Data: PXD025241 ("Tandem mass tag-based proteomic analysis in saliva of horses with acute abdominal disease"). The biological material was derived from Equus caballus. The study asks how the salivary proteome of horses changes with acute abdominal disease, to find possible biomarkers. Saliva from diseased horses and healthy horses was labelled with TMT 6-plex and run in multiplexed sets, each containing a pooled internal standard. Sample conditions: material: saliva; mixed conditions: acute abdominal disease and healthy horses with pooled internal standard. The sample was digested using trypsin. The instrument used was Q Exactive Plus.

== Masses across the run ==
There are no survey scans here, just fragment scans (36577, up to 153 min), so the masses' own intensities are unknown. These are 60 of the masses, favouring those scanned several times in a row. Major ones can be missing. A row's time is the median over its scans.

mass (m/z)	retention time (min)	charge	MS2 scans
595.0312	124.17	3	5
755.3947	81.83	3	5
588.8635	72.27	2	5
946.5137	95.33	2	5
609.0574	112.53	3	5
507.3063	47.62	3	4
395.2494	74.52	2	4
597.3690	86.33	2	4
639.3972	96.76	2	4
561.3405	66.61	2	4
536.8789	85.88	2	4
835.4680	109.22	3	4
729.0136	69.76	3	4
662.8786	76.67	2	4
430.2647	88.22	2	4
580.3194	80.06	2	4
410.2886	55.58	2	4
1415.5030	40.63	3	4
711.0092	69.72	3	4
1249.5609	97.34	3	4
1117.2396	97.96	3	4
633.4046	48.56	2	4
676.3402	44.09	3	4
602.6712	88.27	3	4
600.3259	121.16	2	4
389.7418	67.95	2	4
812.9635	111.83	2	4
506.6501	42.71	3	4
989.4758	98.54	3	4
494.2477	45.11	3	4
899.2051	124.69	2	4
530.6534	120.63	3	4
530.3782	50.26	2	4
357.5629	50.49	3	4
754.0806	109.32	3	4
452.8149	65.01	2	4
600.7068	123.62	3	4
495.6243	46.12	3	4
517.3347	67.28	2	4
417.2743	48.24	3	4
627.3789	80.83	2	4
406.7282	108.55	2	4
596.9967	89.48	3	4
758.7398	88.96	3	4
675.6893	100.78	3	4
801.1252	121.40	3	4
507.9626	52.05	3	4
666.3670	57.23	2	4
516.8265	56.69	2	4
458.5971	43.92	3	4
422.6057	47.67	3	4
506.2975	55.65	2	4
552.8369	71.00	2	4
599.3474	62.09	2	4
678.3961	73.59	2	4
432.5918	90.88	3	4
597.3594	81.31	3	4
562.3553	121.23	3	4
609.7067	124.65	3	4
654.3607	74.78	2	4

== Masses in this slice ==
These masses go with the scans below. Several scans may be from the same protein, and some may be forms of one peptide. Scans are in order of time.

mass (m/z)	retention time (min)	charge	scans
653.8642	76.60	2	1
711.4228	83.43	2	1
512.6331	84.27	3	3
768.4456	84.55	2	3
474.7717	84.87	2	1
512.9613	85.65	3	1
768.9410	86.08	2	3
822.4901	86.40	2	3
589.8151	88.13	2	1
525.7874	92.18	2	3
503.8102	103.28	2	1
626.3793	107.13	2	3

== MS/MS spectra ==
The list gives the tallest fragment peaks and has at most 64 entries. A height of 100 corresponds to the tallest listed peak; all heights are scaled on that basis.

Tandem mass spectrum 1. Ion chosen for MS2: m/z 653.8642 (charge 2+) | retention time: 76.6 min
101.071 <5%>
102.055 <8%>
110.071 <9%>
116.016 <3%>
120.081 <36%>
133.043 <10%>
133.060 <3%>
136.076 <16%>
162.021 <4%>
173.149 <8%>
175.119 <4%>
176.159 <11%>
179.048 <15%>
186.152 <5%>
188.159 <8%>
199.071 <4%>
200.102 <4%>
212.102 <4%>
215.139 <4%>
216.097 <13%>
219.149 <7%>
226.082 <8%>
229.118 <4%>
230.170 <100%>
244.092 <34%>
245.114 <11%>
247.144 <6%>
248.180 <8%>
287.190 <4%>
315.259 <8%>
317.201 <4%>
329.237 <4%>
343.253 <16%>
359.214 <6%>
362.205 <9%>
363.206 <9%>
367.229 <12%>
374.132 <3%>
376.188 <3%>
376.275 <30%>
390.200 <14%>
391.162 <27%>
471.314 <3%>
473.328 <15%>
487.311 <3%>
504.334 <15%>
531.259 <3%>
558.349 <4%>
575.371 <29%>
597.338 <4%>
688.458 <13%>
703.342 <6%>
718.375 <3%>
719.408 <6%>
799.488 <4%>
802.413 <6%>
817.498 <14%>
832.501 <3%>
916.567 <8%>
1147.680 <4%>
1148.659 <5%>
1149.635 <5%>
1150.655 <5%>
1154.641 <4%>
Proposed peptides:
- NEFVEIAQK[+229.1629] (high)
Source protein: Lipocalin/cytosolic fatty-acid binding domain-containing protein (A0A3Q2I444)
Explained peaks:
m/z 376.275: y1
m/z 504.334: y2
m/z 575.371: y3
m/z 688.458: y4
m/z 817.498: y5
m/z 916.567: y6
m/z 244.092: b2
m/z 391.162: b3
m/z 487.311: y2-NH3
m/z 558.349: y3-NH3
m/z 799.488: y5-H2O
m/z 226.082: b2-H2O
m/z 374.132: b3-NH3
m/z 216.097: a2
m/z 376.188: internal-EFV
m/z 101.071: imm Q
m/z 102.055: imm E
m/z 120.081: imm F
m/z 230.170: whole tag

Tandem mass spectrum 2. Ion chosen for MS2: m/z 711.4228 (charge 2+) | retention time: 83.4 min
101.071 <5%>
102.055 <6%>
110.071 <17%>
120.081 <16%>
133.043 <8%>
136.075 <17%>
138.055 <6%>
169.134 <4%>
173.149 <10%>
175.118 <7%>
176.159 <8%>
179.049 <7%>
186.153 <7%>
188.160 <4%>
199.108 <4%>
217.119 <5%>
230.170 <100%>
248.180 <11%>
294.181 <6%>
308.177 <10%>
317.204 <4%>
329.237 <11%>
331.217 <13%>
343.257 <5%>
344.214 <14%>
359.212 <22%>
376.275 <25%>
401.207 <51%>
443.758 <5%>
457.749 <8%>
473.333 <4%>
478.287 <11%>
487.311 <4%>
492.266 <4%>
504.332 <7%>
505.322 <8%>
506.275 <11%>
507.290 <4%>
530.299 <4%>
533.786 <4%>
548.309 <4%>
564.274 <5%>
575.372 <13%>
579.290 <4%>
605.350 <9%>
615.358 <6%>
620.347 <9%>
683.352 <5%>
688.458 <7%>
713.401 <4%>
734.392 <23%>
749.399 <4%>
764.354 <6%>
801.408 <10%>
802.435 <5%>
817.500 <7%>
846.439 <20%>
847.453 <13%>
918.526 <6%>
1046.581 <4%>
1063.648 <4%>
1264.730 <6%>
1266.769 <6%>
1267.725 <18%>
Compared with scan 1, this peptide measures about 115.12 Da heavier. Shared peaks include scan 1's y1, y2, y3, y4 and y5. Shifted by that mass: scan 1's b2 to 359.212 (b1 here), b3 to 506.275 (b2 here).
Proposed peptides:
- [+229.1629]-EFVEIAQK[+229.1629] (high)
Source protein: Lipocalin/cytosolic fatty-acid binding domain-containing protein (A0A3Q2I444)
Explained peaks:
m/z 376.275: y1
m/z 504.332: y2
m/z 575.372: y3
m/z 688.458: y4
m/z 817.500: y5
m/z 1063.648: y7
m/z 359.212: b1
m/z 506.275: b2
m/z 605.350: b3
m/z 734.392: b4
m/z 918.526: b6
m/z 1046.581: b7
m/z 487.311: y2-NH3
m/z 331.217: a1
m/z 478.287: a2
m/z 101.071: imm Q
m/z 102.055: imm E
m/z 120.081: imm F
m/z 230.170: whole tag

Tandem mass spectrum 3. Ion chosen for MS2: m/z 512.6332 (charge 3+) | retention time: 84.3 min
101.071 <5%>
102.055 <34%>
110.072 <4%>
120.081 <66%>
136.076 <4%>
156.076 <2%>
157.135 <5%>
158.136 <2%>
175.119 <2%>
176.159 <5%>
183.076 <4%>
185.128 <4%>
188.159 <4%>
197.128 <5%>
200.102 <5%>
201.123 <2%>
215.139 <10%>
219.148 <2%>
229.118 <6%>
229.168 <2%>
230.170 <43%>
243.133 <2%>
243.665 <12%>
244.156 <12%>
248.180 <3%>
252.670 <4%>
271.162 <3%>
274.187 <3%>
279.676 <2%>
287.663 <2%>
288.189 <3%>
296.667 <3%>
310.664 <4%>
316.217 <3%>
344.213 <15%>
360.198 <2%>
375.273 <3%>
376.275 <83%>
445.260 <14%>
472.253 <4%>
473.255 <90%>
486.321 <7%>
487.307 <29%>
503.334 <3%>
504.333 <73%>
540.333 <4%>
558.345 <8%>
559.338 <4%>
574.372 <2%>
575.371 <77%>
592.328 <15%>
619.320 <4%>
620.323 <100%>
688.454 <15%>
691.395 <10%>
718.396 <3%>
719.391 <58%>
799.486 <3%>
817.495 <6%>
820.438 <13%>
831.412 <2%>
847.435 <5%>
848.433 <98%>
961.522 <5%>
Against scan 1, this peptide measures about 229.16 Da heavier. Shared peaks include that scan's y1, y2, y3, y4 and y5. Shifted by that mass: scan 1's b2 to 473.255, b3 to 620.323.
Proposed peptides:
- [+229.1629]-NEFVEIAQK[+229.1629] (high)
Source protein: Lipocalin/cytosolic fatty-acid binding domain-containing protein (A0A3Q2I444)
Explained peaks:
m/z 376.275: y1
m/z 504.333: y2
m/z 252.670: y2++
m/z 575.371: y3
m/z 288.189: y3++
m/z 688.454: y4
m/z 817.495: y5
m/z 344.213: b1
m/z 473.255: b2
m/z 620.323: b3
m/z 719.391: b4
m/z 848.433: b5
m/z 961.522: b6
m/z 486.321: y2-H2O
m/z 487.307: y2-NH3
m/z 244.156: y2-NH3++
m/z 558.345: y3-NH3
m/z 279.676: y3-NH3++
m/z 799.486: y5-H2O
m/z 831.412: b5-NH3
m/z 316.217: a1
m/z 445.260: a2
m/z 592.328: a3
m/z 691.395: a4
m/z 820.438: a5
m/z 157.135: internal-IA-CO
m/z 185.128: internal-IA
m/z 200.102: internal-AQ
m/z 201.123: internal-VE-CO
m/z 215.139: internal-EI-CO
m/z 229.118: internal-VE
m/z 243.133: internal-EI
m/z 101.071: imm Q
m/z 102.055: imm E
m/z 120.081: imm F
m/z 230.170: whole tag

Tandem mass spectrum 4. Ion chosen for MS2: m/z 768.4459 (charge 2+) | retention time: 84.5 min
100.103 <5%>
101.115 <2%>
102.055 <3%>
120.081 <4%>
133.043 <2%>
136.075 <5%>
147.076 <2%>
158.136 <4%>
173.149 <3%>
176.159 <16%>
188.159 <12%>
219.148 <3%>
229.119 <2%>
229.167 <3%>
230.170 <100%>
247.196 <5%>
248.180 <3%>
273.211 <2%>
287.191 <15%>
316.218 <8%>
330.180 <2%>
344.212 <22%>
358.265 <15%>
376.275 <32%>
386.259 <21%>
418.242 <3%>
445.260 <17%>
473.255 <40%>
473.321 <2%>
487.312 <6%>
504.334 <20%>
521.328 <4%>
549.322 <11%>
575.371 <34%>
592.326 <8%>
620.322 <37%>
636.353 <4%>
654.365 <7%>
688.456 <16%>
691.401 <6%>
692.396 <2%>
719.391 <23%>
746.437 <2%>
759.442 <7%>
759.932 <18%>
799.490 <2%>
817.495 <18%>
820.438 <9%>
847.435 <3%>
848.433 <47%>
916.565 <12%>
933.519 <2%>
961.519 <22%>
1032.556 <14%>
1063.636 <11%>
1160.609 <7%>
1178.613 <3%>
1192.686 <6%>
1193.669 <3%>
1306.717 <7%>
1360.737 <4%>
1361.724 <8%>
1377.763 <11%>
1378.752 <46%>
Same neutral mass as scan 3, at another charge and at about the same time. Shared peaks include that scan's b4, b5, b6, y1, y2, y3, y4 and y5.
Proposed peptides:
- [+229.1629]-NEFVEIAQK[+229.1629] (high)
Source protein: Lipocalin/cytosolic fatty-acid binding domain-containing protein (A0A3Q2I444)
Explained peaks:
m/z 376.275: y1
m/z 504.334: y2
m/z 575.371: y3
m/z 688.456: y4
m/z 817.495: y5
m/z 916.565: y6
m/z 1063.636: y7
m/z 1192.686: y8
m/z 344.212: b1
m/z 473.255: b2
m/z 620.322: b3
m/z 719.391: b4
m/z 848.433: b5
m/z 961.519: b6
m/z 1032.556: b7
m/z 1160.609: b8
m/z 358.265: y1-H2O
m/z 487.312: y2-NH3
m/z 799.490: y5-H2O
m/z 316.218: a1
m/z 445.260: a2
m/z 592.326: a3
m/z 691.401: a4
m/z 820.438: a5
m/z 933.519: a6
m/z 759.442: precursor-H2O++
m/z 759.932: precursor-NH3++
m/z 229.119: internal-VE
m/z 102.055: imm E
m/z 120.081: imm F
m/z 230.170: whole tag

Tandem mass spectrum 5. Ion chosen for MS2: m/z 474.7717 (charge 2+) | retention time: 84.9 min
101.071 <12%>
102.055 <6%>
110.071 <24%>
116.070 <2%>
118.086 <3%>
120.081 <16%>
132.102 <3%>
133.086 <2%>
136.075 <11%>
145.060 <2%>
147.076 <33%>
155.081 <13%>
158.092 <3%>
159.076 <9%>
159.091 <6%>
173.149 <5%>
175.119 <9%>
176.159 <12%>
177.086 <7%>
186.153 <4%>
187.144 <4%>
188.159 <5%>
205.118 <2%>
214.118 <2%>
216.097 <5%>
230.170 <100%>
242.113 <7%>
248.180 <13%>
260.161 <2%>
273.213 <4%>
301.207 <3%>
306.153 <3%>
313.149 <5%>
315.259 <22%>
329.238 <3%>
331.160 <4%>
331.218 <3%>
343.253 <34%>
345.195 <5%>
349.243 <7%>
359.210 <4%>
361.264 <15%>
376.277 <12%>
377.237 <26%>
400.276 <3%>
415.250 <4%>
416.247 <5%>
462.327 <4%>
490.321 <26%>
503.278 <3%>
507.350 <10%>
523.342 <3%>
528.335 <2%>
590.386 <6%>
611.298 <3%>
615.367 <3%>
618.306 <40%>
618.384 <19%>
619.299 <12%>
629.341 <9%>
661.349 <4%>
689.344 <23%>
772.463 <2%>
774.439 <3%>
Proposed peptides:
- [+229.1629]-FLQPGSA (fairly high)
Source protein: Glutathione S-transferase (A0A9L0SD08)
Explained peaks:
m/z 177.086: y2
m/z 331.160: y4
m/z 377.237: b1
m/z 490.321: b2
m/z 618.384: b3
m/z 159.076: y2-H2O
m/z 216.097: y3-H2O
m/z 313.149: y4-H2O
m/z 349.243: a1
m/z 462.327: a2
m/z 590.386: a3
m/z 242.113: internal-PGS
m/z 101.071: imm Q
m/z 120.081: imm F
m/z 230.170: whole tag

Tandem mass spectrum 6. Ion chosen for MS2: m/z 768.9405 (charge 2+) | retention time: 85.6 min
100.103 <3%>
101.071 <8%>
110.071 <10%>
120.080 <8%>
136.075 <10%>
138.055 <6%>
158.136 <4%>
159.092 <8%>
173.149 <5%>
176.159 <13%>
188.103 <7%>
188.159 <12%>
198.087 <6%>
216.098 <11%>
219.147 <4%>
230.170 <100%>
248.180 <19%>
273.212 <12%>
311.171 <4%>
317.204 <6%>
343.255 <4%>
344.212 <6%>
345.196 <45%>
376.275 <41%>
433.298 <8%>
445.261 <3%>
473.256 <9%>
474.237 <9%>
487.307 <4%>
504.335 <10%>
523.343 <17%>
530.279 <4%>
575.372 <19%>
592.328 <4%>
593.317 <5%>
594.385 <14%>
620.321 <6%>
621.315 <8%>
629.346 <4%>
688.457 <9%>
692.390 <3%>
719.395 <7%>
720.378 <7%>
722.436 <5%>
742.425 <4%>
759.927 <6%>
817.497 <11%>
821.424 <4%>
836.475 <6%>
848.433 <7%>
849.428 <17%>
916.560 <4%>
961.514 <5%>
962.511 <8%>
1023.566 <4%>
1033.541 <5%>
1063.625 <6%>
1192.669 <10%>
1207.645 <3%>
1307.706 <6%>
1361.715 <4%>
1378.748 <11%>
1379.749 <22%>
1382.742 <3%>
Against scan 3, the neutral mass is about 0.99 Da heavier. Recurring here: that scan's y1, y2, y3, y4 and y5. Moved by the same mass: scan 3's b1 to 345.196, b2 to 474.237, b3 to 621.315, b4 to 720.378, b5 to 849.428.
Proposed peptides:
- [+229.1629]-N[+0.9840]EFVEIAQK[+229.1629] (high)
Source protein: Lipocalin/cytosolic fatty-acid binding domain-containing protein (A0A3Q2I444)
Explained peaks:
m/z 376.275: y1
m/z 504.335: y2
m/z 575.372: y3
m/z 688.457: y4
m/z 817.497: y5
m/z 916.560: y6
m/z 1063.625: y7
m/z 1192.669: y8
m/z 345.196: b1
m/z 474.237: b2
m/z 621.315: b3
m/z 720.378: b4
m/z 849.428: b5
m/z 962.511: b6
m/z 1033.541: b7
m/z 487.307: y2-NH3
m/z 317.204: a1
m/z 593.317: a3
m/z 821.424: a5
m/z 759.927: precursor-H2O++
m/z 101.071: imm Q
m/z 120.080: imm F
m/z 230.170: whole tag

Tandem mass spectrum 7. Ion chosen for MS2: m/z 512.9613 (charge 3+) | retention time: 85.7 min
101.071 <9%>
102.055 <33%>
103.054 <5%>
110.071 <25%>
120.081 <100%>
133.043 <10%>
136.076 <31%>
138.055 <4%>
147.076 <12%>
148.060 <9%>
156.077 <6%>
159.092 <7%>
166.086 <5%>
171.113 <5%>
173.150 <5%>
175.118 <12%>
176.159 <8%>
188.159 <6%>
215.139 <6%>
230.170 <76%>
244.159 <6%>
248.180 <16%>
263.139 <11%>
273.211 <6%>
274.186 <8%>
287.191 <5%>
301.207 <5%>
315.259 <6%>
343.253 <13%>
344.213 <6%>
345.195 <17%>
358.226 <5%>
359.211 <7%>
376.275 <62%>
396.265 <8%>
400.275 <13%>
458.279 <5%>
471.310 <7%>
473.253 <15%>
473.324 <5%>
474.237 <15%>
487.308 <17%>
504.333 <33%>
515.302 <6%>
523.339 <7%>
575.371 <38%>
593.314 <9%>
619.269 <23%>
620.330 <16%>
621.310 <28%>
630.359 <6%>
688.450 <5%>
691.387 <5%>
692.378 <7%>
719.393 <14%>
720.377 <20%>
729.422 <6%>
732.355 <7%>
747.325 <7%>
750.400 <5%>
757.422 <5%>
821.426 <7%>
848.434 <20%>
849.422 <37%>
The same neutral mass as scan 6, at another charge and at about the same time. Shared peaks include that scan's b2, b3, b4, b5, y1, y2, y3 and y4.
Proposed peptides:
- [+229.1629]-N[+0.9840]EFVEIAQK[+229.1629] (fairly high)
Source protein: Lipocalin/cytosolic fatty-acid binding domain-containing protein (A0A3Q2I444)
Explained peaks:
m/z 376.275: y1
m/z 504.333: y2
m/z 575.371: y3
m/z 688.450: y4
m/z 345.195: b1
m/z 474.237: b2
m/z 621.310: b3
m/z 720.377: b4
m/z 849.422: b5
m/z 487.308: y2-NH3
m/z 244.159: y2-NH3++
m/z 593.314: a3
m/z 692.378: a4
m/z 821.426: a5
m/z 101.071: imm Q
m/z 102.055: imm E
m/z 120.081: imm F
m/z 230.170: whole tag

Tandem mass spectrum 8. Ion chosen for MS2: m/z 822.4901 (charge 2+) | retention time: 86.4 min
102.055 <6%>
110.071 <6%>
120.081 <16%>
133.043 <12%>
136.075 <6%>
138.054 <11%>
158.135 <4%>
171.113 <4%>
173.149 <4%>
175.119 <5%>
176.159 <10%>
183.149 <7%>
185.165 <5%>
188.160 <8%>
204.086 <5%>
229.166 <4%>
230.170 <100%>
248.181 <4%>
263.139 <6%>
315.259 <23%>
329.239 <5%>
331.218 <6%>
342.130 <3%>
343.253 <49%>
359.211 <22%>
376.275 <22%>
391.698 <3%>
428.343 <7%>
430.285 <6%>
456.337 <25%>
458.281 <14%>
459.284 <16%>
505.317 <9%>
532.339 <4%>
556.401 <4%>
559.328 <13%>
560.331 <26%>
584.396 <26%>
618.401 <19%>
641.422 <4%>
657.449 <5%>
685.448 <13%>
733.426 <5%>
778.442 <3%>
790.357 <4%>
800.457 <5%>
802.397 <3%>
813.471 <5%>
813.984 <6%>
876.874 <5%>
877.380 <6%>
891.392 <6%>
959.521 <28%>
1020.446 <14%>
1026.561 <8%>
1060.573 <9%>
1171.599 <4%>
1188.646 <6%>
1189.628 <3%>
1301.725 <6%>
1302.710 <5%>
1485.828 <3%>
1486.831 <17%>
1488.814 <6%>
Proposed peptides:
- [+229.1629]-LIQTPEDLEK[+229.1629] (fairly high)
Source protein: Glutathione S-transferase (A0A9L0SD08)
Explained peaks:
m/z 376.275: y1
m/z 505.317: y2
m/z 618.401: y3
m/z 733.426: y4
m/z 959.521: y6
m/z 1060.573: y7
m/z 343.253: b1
m/z 456.337: b2
m/z 584.396: b3
m/z 685.448: b4
m/z 1026.561: b7
m/z 1171.599: y8-NH3
m/z 315.259: a1
m/z 428.343: a2
m/z 556.401: a3
m/z 657.449: a4
m/z 813.471: precursor-H2O++
m/z 342.130: internal-PED
m/z 102.055: imm E
m/z 230.170: whole tag

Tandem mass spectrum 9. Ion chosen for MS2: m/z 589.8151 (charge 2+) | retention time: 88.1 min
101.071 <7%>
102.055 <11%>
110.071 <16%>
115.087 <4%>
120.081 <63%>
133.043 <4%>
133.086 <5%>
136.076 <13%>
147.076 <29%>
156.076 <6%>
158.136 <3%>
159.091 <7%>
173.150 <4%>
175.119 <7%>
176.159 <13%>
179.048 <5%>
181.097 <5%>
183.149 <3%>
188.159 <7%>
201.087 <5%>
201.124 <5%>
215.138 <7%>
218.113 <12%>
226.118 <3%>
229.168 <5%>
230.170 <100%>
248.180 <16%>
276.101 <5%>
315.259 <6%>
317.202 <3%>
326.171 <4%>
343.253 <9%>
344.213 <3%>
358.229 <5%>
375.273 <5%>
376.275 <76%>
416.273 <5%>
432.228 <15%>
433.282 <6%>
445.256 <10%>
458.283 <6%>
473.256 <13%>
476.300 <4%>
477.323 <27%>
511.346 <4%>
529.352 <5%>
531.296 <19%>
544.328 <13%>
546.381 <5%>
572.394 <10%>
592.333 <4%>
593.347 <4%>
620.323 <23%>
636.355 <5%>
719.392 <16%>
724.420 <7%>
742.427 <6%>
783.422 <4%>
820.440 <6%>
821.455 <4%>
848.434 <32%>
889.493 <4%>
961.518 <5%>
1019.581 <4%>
Compared with scan 4, the neutral mass is about 357.26 Da lighter. Recurring here: that scan's b1, b2, b3, b4, b5 and b6. Shifted by that mass: scan 4's y2 to 147.076 (y1 here), y3 to 218.113 (y2 here).
Proposed peptides:
- [+229.1629]-NEFVEIAQ (high)
Source protein: Lipocalin/cytosolic fatty-acid binding domain-containing protein (A0A3Q2I444)
Explained peaks:
m/z 147.076: y1
m/z 218.113: y2
m/z 344.213: b1
m/z 473.256: b2
m/z 620.323: b3
m/z 719.392: b4
m/z 848.434: b5
m/z 961.518: b6
m/z 201.087: y2-NH3
m/z 445.256: a2
m/z 592.333: a3
m/z 820.440: a5
m/z 101.071: imm Q
m/z 102.055: imm E
m/z 120.081: imm F
m/z 230.170: whole tag

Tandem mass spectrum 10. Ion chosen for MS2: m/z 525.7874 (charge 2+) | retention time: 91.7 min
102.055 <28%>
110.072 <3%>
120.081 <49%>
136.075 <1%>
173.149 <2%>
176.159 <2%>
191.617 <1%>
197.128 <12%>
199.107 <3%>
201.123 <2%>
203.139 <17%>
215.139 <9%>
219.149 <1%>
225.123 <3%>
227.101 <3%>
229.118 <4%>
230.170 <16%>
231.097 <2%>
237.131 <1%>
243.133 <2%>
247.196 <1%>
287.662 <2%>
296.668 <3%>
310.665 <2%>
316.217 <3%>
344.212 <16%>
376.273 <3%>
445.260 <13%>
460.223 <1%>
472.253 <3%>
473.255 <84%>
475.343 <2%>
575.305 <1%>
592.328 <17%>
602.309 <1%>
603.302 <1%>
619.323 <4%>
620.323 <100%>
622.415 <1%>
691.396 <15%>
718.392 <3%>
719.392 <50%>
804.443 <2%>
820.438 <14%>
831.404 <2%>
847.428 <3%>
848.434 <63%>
Relative to scan 9, the neutral mass is about 128.06 Da lighter. Shared peaks include scan 9's b1, b2, b3, b4 and b5.
Proposed peptides:
- [+229.1629]-NEFVEIA (fairly high)
Source protein: Lipocalin/cytosolic fatty-acid binding domain-containing protein (A0A3Q2I444)
Explained peaks:
m/z 203.139: y2
m/z 344.212: b1
m/z 473.255: b2
m/z 620.323: b3
m/z 719.392: b4
m/z 848.434: b5
m/z 602.309: b3-H2O
m/z 603.302: b3-NH3
m/z 831.404: b5-NH3
m/z 316.217: a1
m/z 445.260: a2
m/z 592.328: a3
m/z 691.396: a4
m/z 820.438: a5
m/z 201.123: internal-VE-CO
m/z 215.139: internal-EI-CO
m/z 225.123: internal-EI-H2O
m/z 229.118: internal-VE
m/z 243.133: internal-EI
m/z 102.055: imm E
m/z 120.081: imm F
m/z 230.170: whole tag

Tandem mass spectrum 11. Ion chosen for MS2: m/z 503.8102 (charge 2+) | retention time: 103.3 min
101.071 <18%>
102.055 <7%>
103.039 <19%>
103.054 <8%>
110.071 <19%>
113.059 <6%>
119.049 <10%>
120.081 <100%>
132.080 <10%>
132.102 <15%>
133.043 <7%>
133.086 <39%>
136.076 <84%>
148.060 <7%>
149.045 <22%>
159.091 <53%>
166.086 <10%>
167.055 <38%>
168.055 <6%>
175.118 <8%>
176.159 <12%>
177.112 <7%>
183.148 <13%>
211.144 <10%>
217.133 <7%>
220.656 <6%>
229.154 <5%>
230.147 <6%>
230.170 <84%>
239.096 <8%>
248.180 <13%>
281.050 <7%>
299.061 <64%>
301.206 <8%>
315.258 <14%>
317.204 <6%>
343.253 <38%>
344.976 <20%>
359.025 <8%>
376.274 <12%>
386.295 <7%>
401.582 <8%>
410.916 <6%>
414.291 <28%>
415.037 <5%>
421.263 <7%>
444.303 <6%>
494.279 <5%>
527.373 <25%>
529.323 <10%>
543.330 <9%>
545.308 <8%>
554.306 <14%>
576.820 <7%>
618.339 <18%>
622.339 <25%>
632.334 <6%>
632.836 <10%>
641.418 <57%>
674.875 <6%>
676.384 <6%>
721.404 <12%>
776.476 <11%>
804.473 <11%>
Proposed peptides: none found

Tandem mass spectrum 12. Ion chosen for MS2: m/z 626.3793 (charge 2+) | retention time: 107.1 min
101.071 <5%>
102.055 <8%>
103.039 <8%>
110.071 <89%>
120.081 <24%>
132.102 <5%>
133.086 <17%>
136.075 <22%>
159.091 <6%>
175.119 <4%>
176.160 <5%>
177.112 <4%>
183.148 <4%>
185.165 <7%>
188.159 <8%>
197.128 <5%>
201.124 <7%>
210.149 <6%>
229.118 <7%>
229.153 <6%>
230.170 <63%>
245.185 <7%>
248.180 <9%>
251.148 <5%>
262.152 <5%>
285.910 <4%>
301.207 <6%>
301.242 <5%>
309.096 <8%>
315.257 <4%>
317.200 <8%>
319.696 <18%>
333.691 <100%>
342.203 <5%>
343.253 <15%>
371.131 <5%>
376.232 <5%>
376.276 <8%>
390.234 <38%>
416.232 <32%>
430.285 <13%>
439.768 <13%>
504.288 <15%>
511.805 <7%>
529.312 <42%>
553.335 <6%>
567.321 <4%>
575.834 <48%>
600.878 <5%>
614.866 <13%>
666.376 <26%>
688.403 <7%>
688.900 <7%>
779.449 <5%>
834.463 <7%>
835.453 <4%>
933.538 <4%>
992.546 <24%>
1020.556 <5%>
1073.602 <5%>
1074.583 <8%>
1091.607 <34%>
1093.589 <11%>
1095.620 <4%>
Proposed peptides:
- [+229.1629]-ADIHLVELL (medium)
- [+229.1629]-ADIHLVELI (very low)
Source protein: Glutathione S-transferase (A0A9L0SD08)
Explained peaks under the best match:
m/z 132.102: y1
m/z 245.185: y2
m/z 301.207: b1
m/z 416.232: b2
m/z 529.312: b3
m/z 666.376: b4
m/z 333.691: b4++
m/z 390.234: b5++
m/z 439.768: b6++
m/z 504.288: b7++
m/z 933.538: y8-H2O
m/z 201.124: internal-DI-CO
m/z 229.118: internal-DI
m/z 251.148: internal-IH
m/z 342.203: internal-LVE
m/z 102.055: imm E
m/z 110.071: imm H
m/z 230.170: whole tag

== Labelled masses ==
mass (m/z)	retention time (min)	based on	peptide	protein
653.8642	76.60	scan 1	NEFVEIAQK[+229.1629]	Lipocalin/cytosolic fatty-acid binding domain-containing protein (A0A3Q2I444)
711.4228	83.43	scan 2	[+229.1629]-EFVEIAQK[+229.1629]	Lipocalin/cytosolic fatty-acid binding domain-containing protein (A0A3Q2I444)
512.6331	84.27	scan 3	[+229.1629]-NEFVEIAQK[+229.1629]	Lipocalin/cytosolic fatty-acid binding domain-containing protein (A0A3Q2I444)
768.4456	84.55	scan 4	[+229.1629]-NEFVEIAQK[+229.1629]	Lipocalin/cytosolic fatty-acid binding domain-containing protein (A0A3Q2I444)
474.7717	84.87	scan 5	[+229.1629]-FLQPGSA	Glutathione S-transferase (A0A9L0SD08)
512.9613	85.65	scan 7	[+229.1629]-N[+0.9840]EFVEIAQK[+229.1629]	Lipocalin/cytosolic fatty-acid binding domain-containing protein (A0A3Q2I444)
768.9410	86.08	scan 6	[+229.1629]-N[+0.9840]EFVEIAQK[+229.1629]	Lipocalin/cytosolic fatty-acid binding domain-containing protein (A0A3Q2I444)
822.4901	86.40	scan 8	[+229.1629]-LIQTPEDLEK[+229.1629]	Glutathione S-transferase (A0A9L0SD08)
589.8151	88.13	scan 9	[+229.1629]-NEFVEIAQ	Lipocalin/cytosolic fatty-acid binding domain-containing protein (A0A3Q2I444)
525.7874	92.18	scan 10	[+229.1629]-NEFVEIA	Lipocalin/cytosolic fatty-acid binding domain-containing protein (A0A3Q2I444)
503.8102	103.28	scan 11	no label	-
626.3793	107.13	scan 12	[+229.1629]-ADIHLVELL (I or L uncertain)	Glutathione S-transferase (A0A9L0SD08)

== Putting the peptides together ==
- Scans 1, 2, 3, 4, 6, 7, 9 and 10: 4 peptides of Lipocalin/cytosolic fatty-acid binding domain-containing protein (A0A3Q2I444). These scans cover residues 158-166 of its 194 residues.
- Scans 5, 8 and 12: 3 peptides of Glutathione S-transferase (A0A9L0SD08). These scans cover residues 34-43, 156-164 and 308-314 of its 333 residues.